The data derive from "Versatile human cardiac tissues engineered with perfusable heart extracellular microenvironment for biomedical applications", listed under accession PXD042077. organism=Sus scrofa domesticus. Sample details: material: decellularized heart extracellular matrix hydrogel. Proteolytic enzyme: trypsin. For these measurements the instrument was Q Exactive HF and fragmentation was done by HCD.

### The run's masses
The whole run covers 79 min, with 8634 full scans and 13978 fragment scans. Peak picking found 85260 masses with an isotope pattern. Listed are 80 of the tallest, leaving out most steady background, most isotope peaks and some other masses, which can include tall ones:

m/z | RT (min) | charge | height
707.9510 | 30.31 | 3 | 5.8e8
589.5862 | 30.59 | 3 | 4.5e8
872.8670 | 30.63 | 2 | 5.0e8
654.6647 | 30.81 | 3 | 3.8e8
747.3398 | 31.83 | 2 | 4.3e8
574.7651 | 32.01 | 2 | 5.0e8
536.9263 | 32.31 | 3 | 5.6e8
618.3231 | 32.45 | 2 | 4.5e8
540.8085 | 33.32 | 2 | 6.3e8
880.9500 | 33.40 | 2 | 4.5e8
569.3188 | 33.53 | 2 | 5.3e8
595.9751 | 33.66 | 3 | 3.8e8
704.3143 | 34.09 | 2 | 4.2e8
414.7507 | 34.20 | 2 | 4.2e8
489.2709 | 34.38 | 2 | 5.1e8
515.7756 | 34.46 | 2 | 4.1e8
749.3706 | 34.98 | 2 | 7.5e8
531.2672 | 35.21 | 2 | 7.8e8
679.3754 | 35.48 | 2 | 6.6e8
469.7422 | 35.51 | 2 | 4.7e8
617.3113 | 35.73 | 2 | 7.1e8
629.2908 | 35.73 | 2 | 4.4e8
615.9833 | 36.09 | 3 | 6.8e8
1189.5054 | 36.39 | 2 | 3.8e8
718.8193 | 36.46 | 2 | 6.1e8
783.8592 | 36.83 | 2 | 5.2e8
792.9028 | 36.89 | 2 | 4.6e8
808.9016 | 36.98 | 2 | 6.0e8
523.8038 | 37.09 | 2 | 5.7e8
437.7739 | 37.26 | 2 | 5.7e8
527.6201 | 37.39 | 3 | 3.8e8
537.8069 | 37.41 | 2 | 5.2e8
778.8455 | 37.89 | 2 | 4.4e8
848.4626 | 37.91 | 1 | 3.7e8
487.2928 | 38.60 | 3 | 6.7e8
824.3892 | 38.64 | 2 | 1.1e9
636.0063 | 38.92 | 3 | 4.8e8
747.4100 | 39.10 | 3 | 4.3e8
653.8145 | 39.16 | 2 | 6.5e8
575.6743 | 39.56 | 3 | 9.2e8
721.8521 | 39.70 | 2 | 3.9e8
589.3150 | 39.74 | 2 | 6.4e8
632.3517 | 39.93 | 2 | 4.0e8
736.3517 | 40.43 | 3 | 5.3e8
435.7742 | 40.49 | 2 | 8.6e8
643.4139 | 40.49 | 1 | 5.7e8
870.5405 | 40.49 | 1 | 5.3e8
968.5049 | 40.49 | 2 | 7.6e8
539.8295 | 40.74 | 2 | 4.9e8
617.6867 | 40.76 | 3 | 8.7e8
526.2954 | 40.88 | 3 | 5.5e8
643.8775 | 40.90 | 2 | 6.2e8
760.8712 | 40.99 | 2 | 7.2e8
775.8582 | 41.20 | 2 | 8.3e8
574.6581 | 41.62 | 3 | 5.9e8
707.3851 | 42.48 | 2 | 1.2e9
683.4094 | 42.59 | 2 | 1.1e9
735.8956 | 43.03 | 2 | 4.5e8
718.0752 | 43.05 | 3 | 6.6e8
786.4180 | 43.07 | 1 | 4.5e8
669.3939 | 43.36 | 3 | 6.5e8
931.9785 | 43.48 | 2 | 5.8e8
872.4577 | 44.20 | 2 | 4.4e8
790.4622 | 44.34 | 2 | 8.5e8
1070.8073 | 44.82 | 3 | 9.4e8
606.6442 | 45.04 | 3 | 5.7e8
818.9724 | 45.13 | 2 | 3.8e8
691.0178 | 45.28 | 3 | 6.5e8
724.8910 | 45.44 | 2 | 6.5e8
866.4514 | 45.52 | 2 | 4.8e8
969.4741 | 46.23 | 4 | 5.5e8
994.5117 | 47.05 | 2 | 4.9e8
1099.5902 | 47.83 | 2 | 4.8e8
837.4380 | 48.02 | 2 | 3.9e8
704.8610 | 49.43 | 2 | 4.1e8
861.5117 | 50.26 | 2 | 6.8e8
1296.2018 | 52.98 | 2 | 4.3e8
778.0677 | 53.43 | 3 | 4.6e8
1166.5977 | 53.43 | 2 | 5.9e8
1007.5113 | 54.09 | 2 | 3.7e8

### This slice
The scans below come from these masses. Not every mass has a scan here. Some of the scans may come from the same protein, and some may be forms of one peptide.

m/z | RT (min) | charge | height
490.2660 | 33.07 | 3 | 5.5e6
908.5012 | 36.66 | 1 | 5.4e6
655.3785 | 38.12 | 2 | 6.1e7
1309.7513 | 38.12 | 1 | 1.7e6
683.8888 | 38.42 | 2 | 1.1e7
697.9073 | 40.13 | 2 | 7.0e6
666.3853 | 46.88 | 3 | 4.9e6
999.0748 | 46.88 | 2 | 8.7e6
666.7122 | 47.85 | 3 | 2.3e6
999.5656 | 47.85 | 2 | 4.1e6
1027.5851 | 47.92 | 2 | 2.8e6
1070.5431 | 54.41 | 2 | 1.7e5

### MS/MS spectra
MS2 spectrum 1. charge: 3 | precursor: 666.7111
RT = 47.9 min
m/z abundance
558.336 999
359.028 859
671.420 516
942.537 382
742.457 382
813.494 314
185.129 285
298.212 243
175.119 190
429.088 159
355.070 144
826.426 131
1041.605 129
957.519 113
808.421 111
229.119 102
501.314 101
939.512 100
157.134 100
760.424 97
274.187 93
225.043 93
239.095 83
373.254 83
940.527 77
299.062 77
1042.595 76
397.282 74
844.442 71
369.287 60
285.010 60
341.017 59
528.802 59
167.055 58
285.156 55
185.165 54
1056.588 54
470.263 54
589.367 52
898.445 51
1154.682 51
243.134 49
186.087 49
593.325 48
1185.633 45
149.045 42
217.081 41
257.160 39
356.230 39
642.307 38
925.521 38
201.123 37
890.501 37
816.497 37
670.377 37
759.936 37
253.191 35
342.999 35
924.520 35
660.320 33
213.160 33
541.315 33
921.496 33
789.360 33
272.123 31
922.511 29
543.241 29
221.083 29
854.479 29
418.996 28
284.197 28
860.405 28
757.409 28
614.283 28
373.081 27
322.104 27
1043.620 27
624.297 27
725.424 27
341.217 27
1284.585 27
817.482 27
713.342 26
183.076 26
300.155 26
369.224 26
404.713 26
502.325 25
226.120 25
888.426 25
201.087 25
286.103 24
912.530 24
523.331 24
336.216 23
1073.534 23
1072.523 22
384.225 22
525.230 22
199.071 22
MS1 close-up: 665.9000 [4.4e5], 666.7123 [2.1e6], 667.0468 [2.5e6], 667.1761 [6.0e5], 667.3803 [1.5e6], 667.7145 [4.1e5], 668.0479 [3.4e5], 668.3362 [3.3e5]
Match: IALVGSESSLVQ[Deamidated]AALGQVVR (99%)
Peaks accounted for: 157.134 is a2+, 175.119 is y1+, 185.129 is b2+, 185.165 is int LV-CO, 186.087 is int GQ, 199.071 is int SE-H2O, 201.087 is int Q[Deamidated]A, 201.123 is int SL, 213.160 is int LV, 217.081 is int SE, 229.119 is int VQ[Deamidated], 257.160 is y2-NH3+, 272.123 is int Q[Deamidated]AA, 274.187 is y2+, 284.197 is int ALV, 285.156 is int GQV, 298.212 is b3+, 300.155 is int VQ[Deamidated]A, 336.216 is y6++, 341.217 is int ALVG, 356.230 is y3-NH3+, 369.287 is a4+, 373.254 is y3+, 384.225 is int GQVV, 397.282 is b4+, 501.314 is y4+, 558.336 is y5+, 670.377 is b7+, 671.420 is y6+, 725.424 is y7-NH3+, 742.457 is y7+, 757.409 is b8+, 813.494 is y8+, 826.426 is b9-H2O+, 844.442 is b9+, 939.512 is b10-H2O+, 942.537 is y9+, 957.519 is b10+, 1041.605 is y10+, 1056.588 is b11+, 1154.682 is y11+, 1185.633 is b12+

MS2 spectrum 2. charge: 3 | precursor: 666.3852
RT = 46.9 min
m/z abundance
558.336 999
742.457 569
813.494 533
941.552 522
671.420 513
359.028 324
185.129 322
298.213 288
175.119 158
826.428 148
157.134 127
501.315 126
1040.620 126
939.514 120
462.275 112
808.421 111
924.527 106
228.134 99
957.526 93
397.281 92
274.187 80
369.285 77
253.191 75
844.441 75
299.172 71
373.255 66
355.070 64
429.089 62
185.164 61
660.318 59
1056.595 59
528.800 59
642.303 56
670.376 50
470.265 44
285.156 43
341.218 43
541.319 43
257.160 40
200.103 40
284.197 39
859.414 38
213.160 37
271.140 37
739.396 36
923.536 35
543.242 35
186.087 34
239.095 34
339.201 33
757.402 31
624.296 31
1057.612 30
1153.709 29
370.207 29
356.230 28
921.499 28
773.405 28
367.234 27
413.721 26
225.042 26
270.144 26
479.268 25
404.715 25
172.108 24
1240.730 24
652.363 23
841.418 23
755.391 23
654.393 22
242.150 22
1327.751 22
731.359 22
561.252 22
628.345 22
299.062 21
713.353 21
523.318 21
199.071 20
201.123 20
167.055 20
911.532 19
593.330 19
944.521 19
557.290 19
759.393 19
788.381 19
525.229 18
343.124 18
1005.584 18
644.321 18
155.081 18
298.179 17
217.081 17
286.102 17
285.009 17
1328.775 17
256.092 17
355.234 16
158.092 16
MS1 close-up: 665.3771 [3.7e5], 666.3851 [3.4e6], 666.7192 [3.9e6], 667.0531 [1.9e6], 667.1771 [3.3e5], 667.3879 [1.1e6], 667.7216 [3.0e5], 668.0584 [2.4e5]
Relative to scan 1, this peptide measures about 0.98 Da lighter. Recurring here: that scan's y1+, y2+, y3+, y4+, y5+, y6+, y7+ and y8+. Shifted by that mass: scan 1's y9+ to 941.552, y10+ to 1040.620, y11+ to 1153.709.
Match: IALVGSESSLVQAALGQVVR (99%)
Peaks accounted for: 157.134 is a2+, 158.092 is y1-NH3+, 172.108 is int QA-CO, 175.119 is y1+, 185.129 is b2+, 185.164 is int LV-CO, 186.087 is int GQ, 199.071 is int SE-H2O, 200.103 is int QA, 201.123 is int SL, 213.160 is int LV, 217.081 is int SE, 228.134 is int VQ, 242.150 is int ALG, 257.160 is y2-NH3+, 271.140 is int QAA, 274.187 is y2+, 284.197 is int ALV, 285.156 is int GQV, 298.213 is b3+, 299.172 is int VQA, 341.218 is int LVQ, 356.230 is y3-NH3+, 369.285 is a4+, 370.207 is int VQAA, 373.255 is y3+, 397.281 is b4+, 501.315 is y4+, 558.336 is y5+, 652.363 is b7-H2O+, 654.393 is y6-NH3+, 670.376 is b7+, 671.420 is y6+, 739.396 is b8-H2O+, 742.457 is y7+, 757.402 is b8+, 813.494 is y8+, 826.428 is b9-H2O+, 844.441 is b9+, 924.527 is y9-NH3+, 939.514 is b10-H2O+, 941.552 is y9+, 957.526 is b10+, 1040.620 is y10+, 1056.595 is b11+, 1153.709 is y11+, 1240.730 is y12+

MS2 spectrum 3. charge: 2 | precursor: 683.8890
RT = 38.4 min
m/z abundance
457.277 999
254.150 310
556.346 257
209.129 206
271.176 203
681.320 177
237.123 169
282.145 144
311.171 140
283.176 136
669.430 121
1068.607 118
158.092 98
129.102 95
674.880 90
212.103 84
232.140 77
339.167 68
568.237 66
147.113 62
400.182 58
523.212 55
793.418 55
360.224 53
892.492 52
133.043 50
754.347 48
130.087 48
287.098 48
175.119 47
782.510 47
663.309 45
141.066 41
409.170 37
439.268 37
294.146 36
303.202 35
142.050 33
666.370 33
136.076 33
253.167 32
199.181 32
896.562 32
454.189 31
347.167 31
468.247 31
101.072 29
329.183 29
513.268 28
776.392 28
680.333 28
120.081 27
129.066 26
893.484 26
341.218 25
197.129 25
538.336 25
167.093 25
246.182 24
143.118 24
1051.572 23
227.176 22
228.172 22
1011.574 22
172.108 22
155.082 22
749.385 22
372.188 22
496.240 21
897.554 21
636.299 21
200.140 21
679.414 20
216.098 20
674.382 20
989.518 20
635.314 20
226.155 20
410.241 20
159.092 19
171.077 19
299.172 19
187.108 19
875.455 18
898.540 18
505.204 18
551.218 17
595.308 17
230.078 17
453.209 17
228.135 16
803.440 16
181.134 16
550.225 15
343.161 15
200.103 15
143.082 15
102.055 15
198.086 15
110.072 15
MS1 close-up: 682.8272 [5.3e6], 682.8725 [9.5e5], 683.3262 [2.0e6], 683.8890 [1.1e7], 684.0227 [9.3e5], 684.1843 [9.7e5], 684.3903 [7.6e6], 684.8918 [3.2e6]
Match: unassigned

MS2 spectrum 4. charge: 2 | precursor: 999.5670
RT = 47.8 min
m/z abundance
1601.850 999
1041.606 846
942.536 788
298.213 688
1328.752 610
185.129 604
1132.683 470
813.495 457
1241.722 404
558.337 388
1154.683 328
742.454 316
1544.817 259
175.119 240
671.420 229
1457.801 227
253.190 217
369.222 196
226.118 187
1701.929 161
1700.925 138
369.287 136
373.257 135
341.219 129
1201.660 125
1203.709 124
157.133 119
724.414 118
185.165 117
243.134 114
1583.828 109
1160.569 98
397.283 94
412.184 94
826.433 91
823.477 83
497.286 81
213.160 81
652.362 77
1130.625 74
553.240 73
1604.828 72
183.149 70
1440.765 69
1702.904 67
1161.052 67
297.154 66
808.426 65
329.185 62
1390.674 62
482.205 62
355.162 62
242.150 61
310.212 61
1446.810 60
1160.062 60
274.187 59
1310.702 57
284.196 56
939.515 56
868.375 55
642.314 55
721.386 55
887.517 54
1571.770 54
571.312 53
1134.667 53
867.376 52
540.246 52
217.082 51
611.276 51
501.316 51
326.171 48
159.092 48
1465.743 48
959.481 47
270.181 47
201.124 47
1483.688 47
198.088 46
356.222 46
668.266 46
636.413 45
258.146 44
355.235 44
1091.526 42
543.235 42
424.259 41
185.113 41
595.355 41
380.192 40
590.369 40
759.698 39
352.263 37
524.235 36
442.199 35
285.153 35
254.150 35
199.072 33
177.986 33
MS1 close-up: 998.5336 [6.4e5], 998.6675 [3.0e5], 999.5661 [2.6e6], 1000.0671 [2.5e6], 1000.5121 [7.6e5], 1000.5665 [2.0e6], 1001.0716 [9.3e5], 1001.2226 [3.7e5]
Same neutral mass as scan 1, at another charge and at about the same time. Shared peaks include that scan's y4+, y5+, y6+, y7+, y8+, y9+, y10+ and y11+.
Match: IALVGSESSLVQ[Deamidated]AALGQVVR (99%)
Peaks accounted for: 157.133 is a2+, 175.119 is y1+, 185.129 is b2+, 185.165 is int LV-CO, 199.072 is int SE-H2O, 201.124 is int SL, 213.160 is int LV, 217.082 is int SE, 242.150 is int ALG, 270.181 is int LVG, 274.187 is y2+, 284.196 is int ALV, 298.213 is b3+, 341.219 is int ALVG, 369.287 is a4+, 373.257 is y3+, 397.283 is b4+, 501.316 is y4+, 558.337 is y5+, 652.362 is b7-H2O+, 671.420 is y6+, 742.454 is y7+, 813.495 is y8+, 826.433 is b9-H2O+, 939.515 is b10-H2O+, 942.536 is y9+, 1041.606 is y10+, 1154.683 is y11+, 1241.722 is y12+, 1328.752 is y13+, 1440.765 is y14-NH3+, 1457.801 is y14+, 1544.817 is y15+, 1583.828 is y16-H2O+, 1601.850 is y16+, 1700.925 is y17+, 1701.929 is y17+ M+1

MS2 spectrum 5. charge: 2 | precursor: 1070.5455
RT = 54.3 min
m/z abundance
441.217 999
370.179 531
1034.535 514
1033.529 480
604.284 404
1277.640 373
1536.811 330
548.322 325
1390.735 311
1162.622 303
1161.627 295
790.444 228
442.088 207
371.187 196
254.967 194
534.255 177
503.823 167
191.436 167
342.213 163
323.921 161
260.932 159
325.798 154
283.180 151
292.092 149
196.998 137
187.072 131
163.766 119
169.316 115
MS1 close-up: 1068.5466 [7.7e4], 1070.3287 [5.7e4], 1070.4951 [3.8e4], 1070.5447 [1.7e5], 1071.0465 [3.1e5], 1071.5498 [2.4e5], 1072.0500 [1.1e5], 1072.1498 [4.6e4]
Match: C[Pyro-carbamidomethyl]LLAYFLDKGADELPYLR (40%)
Peaks accounted for: 187.072 is int AD, 370.179 is b3+, 441.217 is b4+, 548.322 is y4+, 604.284 is b5+, 790.444 is y6+, 1033.529 is y9+, 1034.535 is y9+ M+1, 1161.627 is y10+, 1162.622 is y10+ M+1, 1536.811 is y13+

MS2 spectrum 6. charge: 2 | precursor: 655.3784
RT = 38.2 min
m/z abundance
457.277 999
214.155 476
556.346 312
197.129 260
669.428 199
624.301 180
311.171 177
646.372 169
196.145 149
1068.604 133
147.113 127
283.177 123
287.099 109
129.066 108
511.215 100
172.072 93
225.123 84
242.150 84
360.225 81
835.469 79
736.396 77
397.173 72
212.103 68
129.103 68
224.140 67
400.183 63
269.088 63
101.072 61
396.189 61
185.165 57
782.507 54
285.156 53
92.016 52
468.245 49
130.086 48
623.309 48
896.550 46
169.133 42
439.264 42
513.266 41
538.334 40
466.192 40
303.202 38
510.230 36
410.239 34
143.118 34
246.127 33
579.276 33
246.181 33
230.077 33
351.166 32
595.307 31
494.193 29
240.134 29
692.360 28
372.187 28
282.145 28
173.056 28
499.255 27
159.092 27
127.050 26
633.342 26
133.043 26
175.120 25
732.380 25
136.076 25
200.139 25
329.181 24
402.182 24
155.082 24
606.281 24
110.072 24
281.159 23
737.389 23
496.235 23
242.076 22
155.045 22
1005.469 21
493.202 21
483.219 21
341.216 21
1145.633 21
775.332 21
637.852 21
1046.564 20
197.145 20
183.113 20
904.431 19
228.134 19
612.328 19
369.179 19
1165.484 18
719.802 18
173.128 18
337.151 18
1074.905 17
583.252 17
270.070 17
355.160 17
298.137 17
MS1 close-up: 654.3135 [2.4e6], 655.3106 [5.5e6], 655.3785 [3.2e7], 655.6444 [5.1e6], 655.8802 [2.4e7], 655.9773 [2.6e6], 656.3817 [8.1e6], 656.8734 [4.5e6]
Match: QIGDNLIVPGGVK (99%)
Peaks accounted for: 101.072 is a1+, 129.103 is y1-H2O+, 130.086 is y1-NH3+, 147.113 is y1+, 155.082 is int PG, 169.133 is int VP-CO, 173.056 is int GD, 197.129 is int VP, 200.139 is int NL-CO, 212.103 is int PGG, 214.155 is a2+, 224.140 is b2-H2O+, 225.123 is b2-NH3+, 228.134 is int NL, 230.077 is int DN, 242.150 is b2+, 246.181 is y2+, 281.159 is b3-H2O+, 282.145 is b3-NH3+, 287.099 is int GDN, 303.202 is y3+, 311.171 is int VPGG, 341.216 is int NLI, 360.225 is y4+, 396.189 is b4-H2O+, 397.173 is b4-NH3+, 400.183 is int IGDN, 457.277 is y5+, 510.230 is b5-H2O+, 511.215 is b5-NH3+, 556.346 is y6+, 623.309 is b6-H2O+, 624.301 is b6-NH3+, 646.372 is prec-H2O++, 669.428 is y7+, 736.396 is b7-H2O+, 737.389 is b7-NH3+, 782.507 is y8+, 835.469 is b8-H2O+, 896.550 is y9+, 1046.564 is b11-H2O+, 1068.604 is y11+, 1145.633 is b12-H2O+

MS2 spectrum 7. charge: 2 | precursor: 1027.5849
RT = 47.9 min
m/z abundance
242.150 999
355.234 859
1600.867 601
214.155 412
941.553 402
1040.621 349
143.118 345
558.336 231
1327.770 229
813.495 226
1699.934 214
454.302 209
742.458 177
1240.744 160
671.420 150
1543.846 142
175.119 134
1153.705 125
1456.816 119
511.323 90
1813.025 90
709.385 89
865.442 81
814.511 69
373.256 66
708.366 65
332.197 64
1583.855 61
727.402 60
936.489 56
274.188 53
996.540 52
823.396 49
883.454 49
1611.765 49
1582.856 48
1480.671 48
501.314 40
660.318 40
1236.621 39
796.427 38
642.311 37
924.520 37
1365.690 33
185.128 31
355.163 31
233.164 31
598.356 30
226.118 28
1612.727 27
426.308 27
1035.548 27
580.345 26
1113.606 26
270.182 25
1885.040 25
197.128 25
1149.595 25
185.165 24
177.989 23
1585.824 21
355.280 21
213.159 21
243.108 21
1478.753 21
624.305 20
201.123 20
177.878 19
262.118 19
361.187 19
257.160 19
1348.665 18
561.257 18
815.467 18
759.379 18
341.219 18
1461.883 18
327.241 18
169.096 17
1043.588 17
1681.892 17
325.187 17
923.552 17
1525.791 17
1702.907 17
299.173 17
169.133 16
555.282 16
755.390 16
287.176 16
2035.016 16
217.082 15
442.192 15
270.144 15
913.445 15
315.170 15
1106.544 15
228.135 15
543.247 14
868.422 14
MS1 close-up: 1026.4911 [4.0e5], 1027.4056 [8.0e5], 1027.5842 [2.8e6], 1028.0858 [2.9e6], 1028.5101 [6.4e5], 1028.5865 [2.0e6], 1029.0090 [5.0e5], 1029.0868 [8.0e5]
Relative to scan 2, the neutral mass is about 57.02 Da heavier. Recurring here: that scan's y5+, y6+, y7+, y8+, y9+, y10+, y11+ and y12+. Shifted by that mass: that scan's b2+ to 242.150, b3+ to 355.234, b4+ to 454.302, b7+ to 727.402, b11+ to 1113.606.
Match: [Carbamidomethyl]-IALVGSESSLVQAALGQVVR (70%)
Peaks accounted for: 143.118 is a1+, 175.119 is y1+, 185.128 is int AL, 185.165 is int LV-CO, 201.123 is int SL, 213.159 is int LV, 214.155 is a2+, 217.082 is int SE, 228.135 is int VQ, 242.150 is b2+, 257.160 is y2-NH3+, 270.182 is int LVG, 274.188 is y2+, 299.173 is int VQA, 327.241 is a3+, 341.219 is int LVQ, 355.234 is b3+, 373.256 is y3+, 426.308 is a4+, 454.302 is b4+, 501.314 is y4+, 511.323 is b5+, 558.336 is y5+, 580.345 is b6-H2O+, 598.356 is b6+, 671.420 is y6+, 709.385 is b7-H2O+, 727.402 is b7+, 742.458 is y7+, 796.427 is b8-H2O+, 813.495 is y8+, 883.454 is b9-H2O+, 924.520 is y9-NH3+, 941.553 is y9+, 996.540 is b10-H2O+, 1040.621 is y10+, 1113.606 is b11+, 1153.705 is y11+, 1240.744 is y12+, 1327.770 is y13+, 1456.816 is y14+, 1543.846 is y15+, 1582.856 is y16-H2O+, 1583.855 is y16-H2O+ M+1, 1600.867 is y16+, 1699.934 is y17+, 1813.025 is y18+

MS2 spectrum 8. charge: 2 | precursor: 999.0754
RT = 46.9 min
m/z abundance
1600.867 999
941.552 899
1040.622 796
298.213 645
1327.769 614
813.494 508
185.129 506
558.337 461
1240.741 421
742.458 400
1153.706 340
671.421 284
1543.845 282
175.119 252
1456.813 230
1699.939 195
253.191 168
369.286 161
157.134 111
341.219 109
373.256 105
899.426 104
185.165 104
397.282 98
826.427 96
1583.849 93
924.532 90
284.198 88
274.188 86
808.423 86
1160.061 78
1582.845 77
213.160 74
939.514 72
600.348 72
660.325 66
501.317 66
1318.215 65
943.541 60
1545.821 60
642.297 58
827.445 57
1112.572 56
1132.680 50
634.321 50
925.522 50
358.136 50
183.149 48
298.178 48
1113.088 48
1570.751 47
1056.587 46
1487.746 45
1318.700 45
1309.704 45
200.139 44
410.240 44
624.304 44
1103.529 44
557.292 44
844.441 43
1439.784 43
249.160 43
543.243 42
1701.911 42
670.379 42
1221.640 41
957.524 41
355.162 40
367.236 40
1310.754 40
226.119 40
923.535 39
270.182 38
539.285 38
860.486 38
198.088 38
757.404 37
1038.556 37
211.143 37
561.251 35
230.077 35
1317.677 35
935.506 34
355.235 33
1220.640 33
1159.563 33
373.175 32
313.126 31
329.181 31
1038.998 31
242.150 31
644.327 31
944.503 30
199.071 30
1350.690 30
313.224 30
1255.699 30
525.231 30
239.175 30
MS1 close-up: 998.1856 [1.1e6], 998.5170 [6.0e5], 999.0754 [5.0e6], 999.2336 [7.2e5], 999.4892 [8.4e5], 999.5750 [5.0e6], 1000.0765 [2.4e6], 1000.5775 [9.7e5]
The same neutral mass as scan 2, in a different charge state and at about the same time. Recurring here: scan 2's y5+, y6+, y7+, y8+, y9+, y10+, y11+ and y12+.
Match: IALVGSESSLVQAALGQVVR (99%)
Peaks accounted for: 157.134 is a2+, 175.119 is y1+, 185.129 is b2+, 185.165 is int LV-CO, 213.160 is int LV, 242.150 is int ALG, 270.182 is int LVG, 274.188 is y2+, 284.198 is int ALV, 298.213 is b3+, 341.219 is int LVQ, 369.286 is a4+, 373.175 is int VGSE, 373.256 is y3+, 397.282 is b4+, 501.317 is y4+, 558.337 is y5+, 670.379 is b7+, 671.421 is y6+, 742.458 is y7+, 757.404 is b8+, 813.494 is y8+, 826.427 is b9-H2O+, 844.441 is b9+, 924.532 is y9-NH3+, 939.514 is b10-H2O+, 941.552 is y9+, 957.524 is b10+, 1040.622 is y10+, 1056.587 is b11+, 1153.706 is y11+, 1240.741 is y12+, 1255.699 is b13+, 1309.704 is b14-NH3+, 1310.754 is y13-NH3+, 1327.769 is y13+, 1456.813 is y14+, 1543.845 is y15+, 1582.845 is y16-H2O+, 1583.849 is y16-NH3+, 1600.867 is y16+, 1699.939 is y17+

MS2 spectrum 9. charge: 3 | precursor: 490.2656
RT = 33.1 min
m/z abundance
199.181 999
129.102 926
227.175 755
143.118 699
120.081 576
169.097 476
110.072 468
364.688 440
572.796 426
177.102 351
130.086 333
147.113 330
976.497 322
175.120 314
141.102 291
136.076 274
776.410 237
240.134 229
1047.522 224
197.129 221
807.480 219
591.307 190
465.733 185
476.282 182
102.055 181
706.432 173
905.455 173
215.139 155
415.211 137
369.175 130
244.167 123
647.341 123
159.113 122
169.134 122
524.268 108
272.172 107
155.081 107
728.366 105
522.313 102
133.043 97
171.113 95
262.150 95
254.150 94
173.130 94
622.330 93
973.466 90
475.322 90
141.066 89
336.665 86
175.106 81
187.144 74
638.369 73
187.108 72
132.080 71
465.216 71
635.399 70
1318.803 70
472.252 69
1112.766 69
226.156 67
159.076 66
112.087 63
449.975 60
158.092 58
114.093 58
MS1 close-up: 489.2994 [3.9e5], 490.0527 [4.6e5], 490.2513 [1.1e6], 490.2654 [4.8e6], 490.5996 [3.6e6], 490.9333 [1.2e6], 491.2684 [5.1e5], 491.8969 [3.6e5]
Match: unknown

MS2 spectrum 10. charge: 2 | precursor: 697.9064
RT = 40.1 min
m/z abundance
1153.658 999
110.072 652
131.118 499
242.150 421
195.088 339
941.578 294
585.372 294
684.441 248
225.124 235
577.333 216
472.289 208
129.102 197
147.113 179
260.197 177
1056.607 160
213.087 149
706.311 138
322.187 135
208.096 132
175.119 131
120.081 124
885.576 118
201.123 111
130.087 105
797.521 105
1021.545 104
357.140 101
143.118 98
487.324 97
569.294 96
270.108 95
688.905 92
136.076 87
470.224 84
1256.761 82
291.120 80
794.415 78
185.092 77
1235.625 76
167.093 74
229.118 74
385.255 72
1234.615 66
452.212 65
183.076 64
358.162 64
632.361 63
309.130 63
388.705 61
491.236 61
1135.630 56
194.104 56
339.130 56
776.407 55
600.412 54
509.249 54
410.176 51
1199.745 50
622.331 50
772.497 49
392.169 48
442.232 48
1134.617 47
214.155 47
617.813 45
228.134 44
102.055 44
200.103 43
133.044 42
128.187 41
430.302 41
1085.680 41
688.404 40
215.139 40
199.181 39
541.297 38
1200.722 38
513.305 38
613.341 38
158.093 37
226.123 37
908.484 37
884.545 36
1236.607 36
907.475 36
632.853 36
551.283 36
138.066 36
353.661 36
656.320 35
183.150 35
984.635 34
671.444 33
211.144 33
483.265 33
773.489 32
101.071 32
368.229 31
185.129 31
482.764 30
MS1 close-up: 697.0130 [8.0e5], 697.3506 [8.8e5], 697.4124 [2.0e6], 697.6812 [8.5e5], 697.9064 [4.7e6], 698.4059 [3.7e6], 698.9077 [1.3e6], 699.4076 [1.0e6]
Match: LQPDGSLVISPLR (99%)
Peaks accounted for: 101.071 is immonium Q, 158.093 is y1-NH3+, 175.119 is y1+, 214.155 is a2+, 225.124 is b2-NH3+, 242.150 is b2+, 270.108 is int PDG, 357.140 is int PDGS, 368.229 is y3-NH3+, 385.255 is y3+, 470.224 is int PDGSL, 472.289 is y4+, 569.294 is int PDGSLV, 577.333 is y11++, 585.372 is y5+, 632.361 is y12-H2O++, 632.853 is y12-NH3++, 684.441 is y6+, 688.905 is prec-H2O++, 797.521 is y7+, 941.578 is y9+, 1056.607 is y10+, 1153.658 is y11+

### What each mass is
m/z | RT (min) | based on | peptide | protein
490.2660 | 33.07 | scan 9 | unassigned | -
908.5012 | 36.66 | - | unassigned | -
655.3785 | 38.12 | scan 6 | QIGDNLIVPGGVK | Dihydropyrimidinase-related protein 3 (A0A480J4N5)
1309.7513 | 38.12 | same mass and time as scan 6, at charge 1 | QIGDNLIVPGGVK | Dihydropyrimidinase-related protein 3 (A0A480J4N5)
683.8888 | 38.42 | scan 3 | unassigned | -
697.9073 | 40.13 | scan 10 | LQPDGSLVISPLR | Papilin (A0A8D0TYZ0)
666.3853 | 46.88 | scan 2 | IALVGSESSLVQAALGQVVR | Papilin (A0A8D0TYZ0)
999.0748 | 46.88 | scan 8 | IALVGSESSLVQAALGQVVR | Papilin (A0A8D0TYZ0)
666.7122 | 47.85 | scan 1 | IALVGSESSLVQ[Deamidated]AALGQVVR | Papilin (A0A8D0TYZ0)
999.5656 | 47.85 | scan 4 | IALVGSESSLVQ[Deamidated]AALGQVVR | Papilin (A0A8D0TYZ0)
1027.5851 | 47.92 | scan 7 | [Carbamidomethyl]-IALVGSESSLVQAALGQVVR (uncertain) | Papilin (A0A8D0TYZ0), if the peptide is right
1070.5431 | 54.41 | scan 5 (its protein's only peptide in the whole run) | C[Pyro-carbamidomethyl]LLAYFLDKGADELPYLR (only a guess) | PFKFB2, if the peptide is right (rests on one peptide)

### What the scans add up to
- Scans 1, 2, 4, 8 and 10: 2 peptides of Papilin (A0A8D0TYZ0). These scans cover residues 925-944 and 971-983 of its 1325 residues. Scan 7 may belong here too.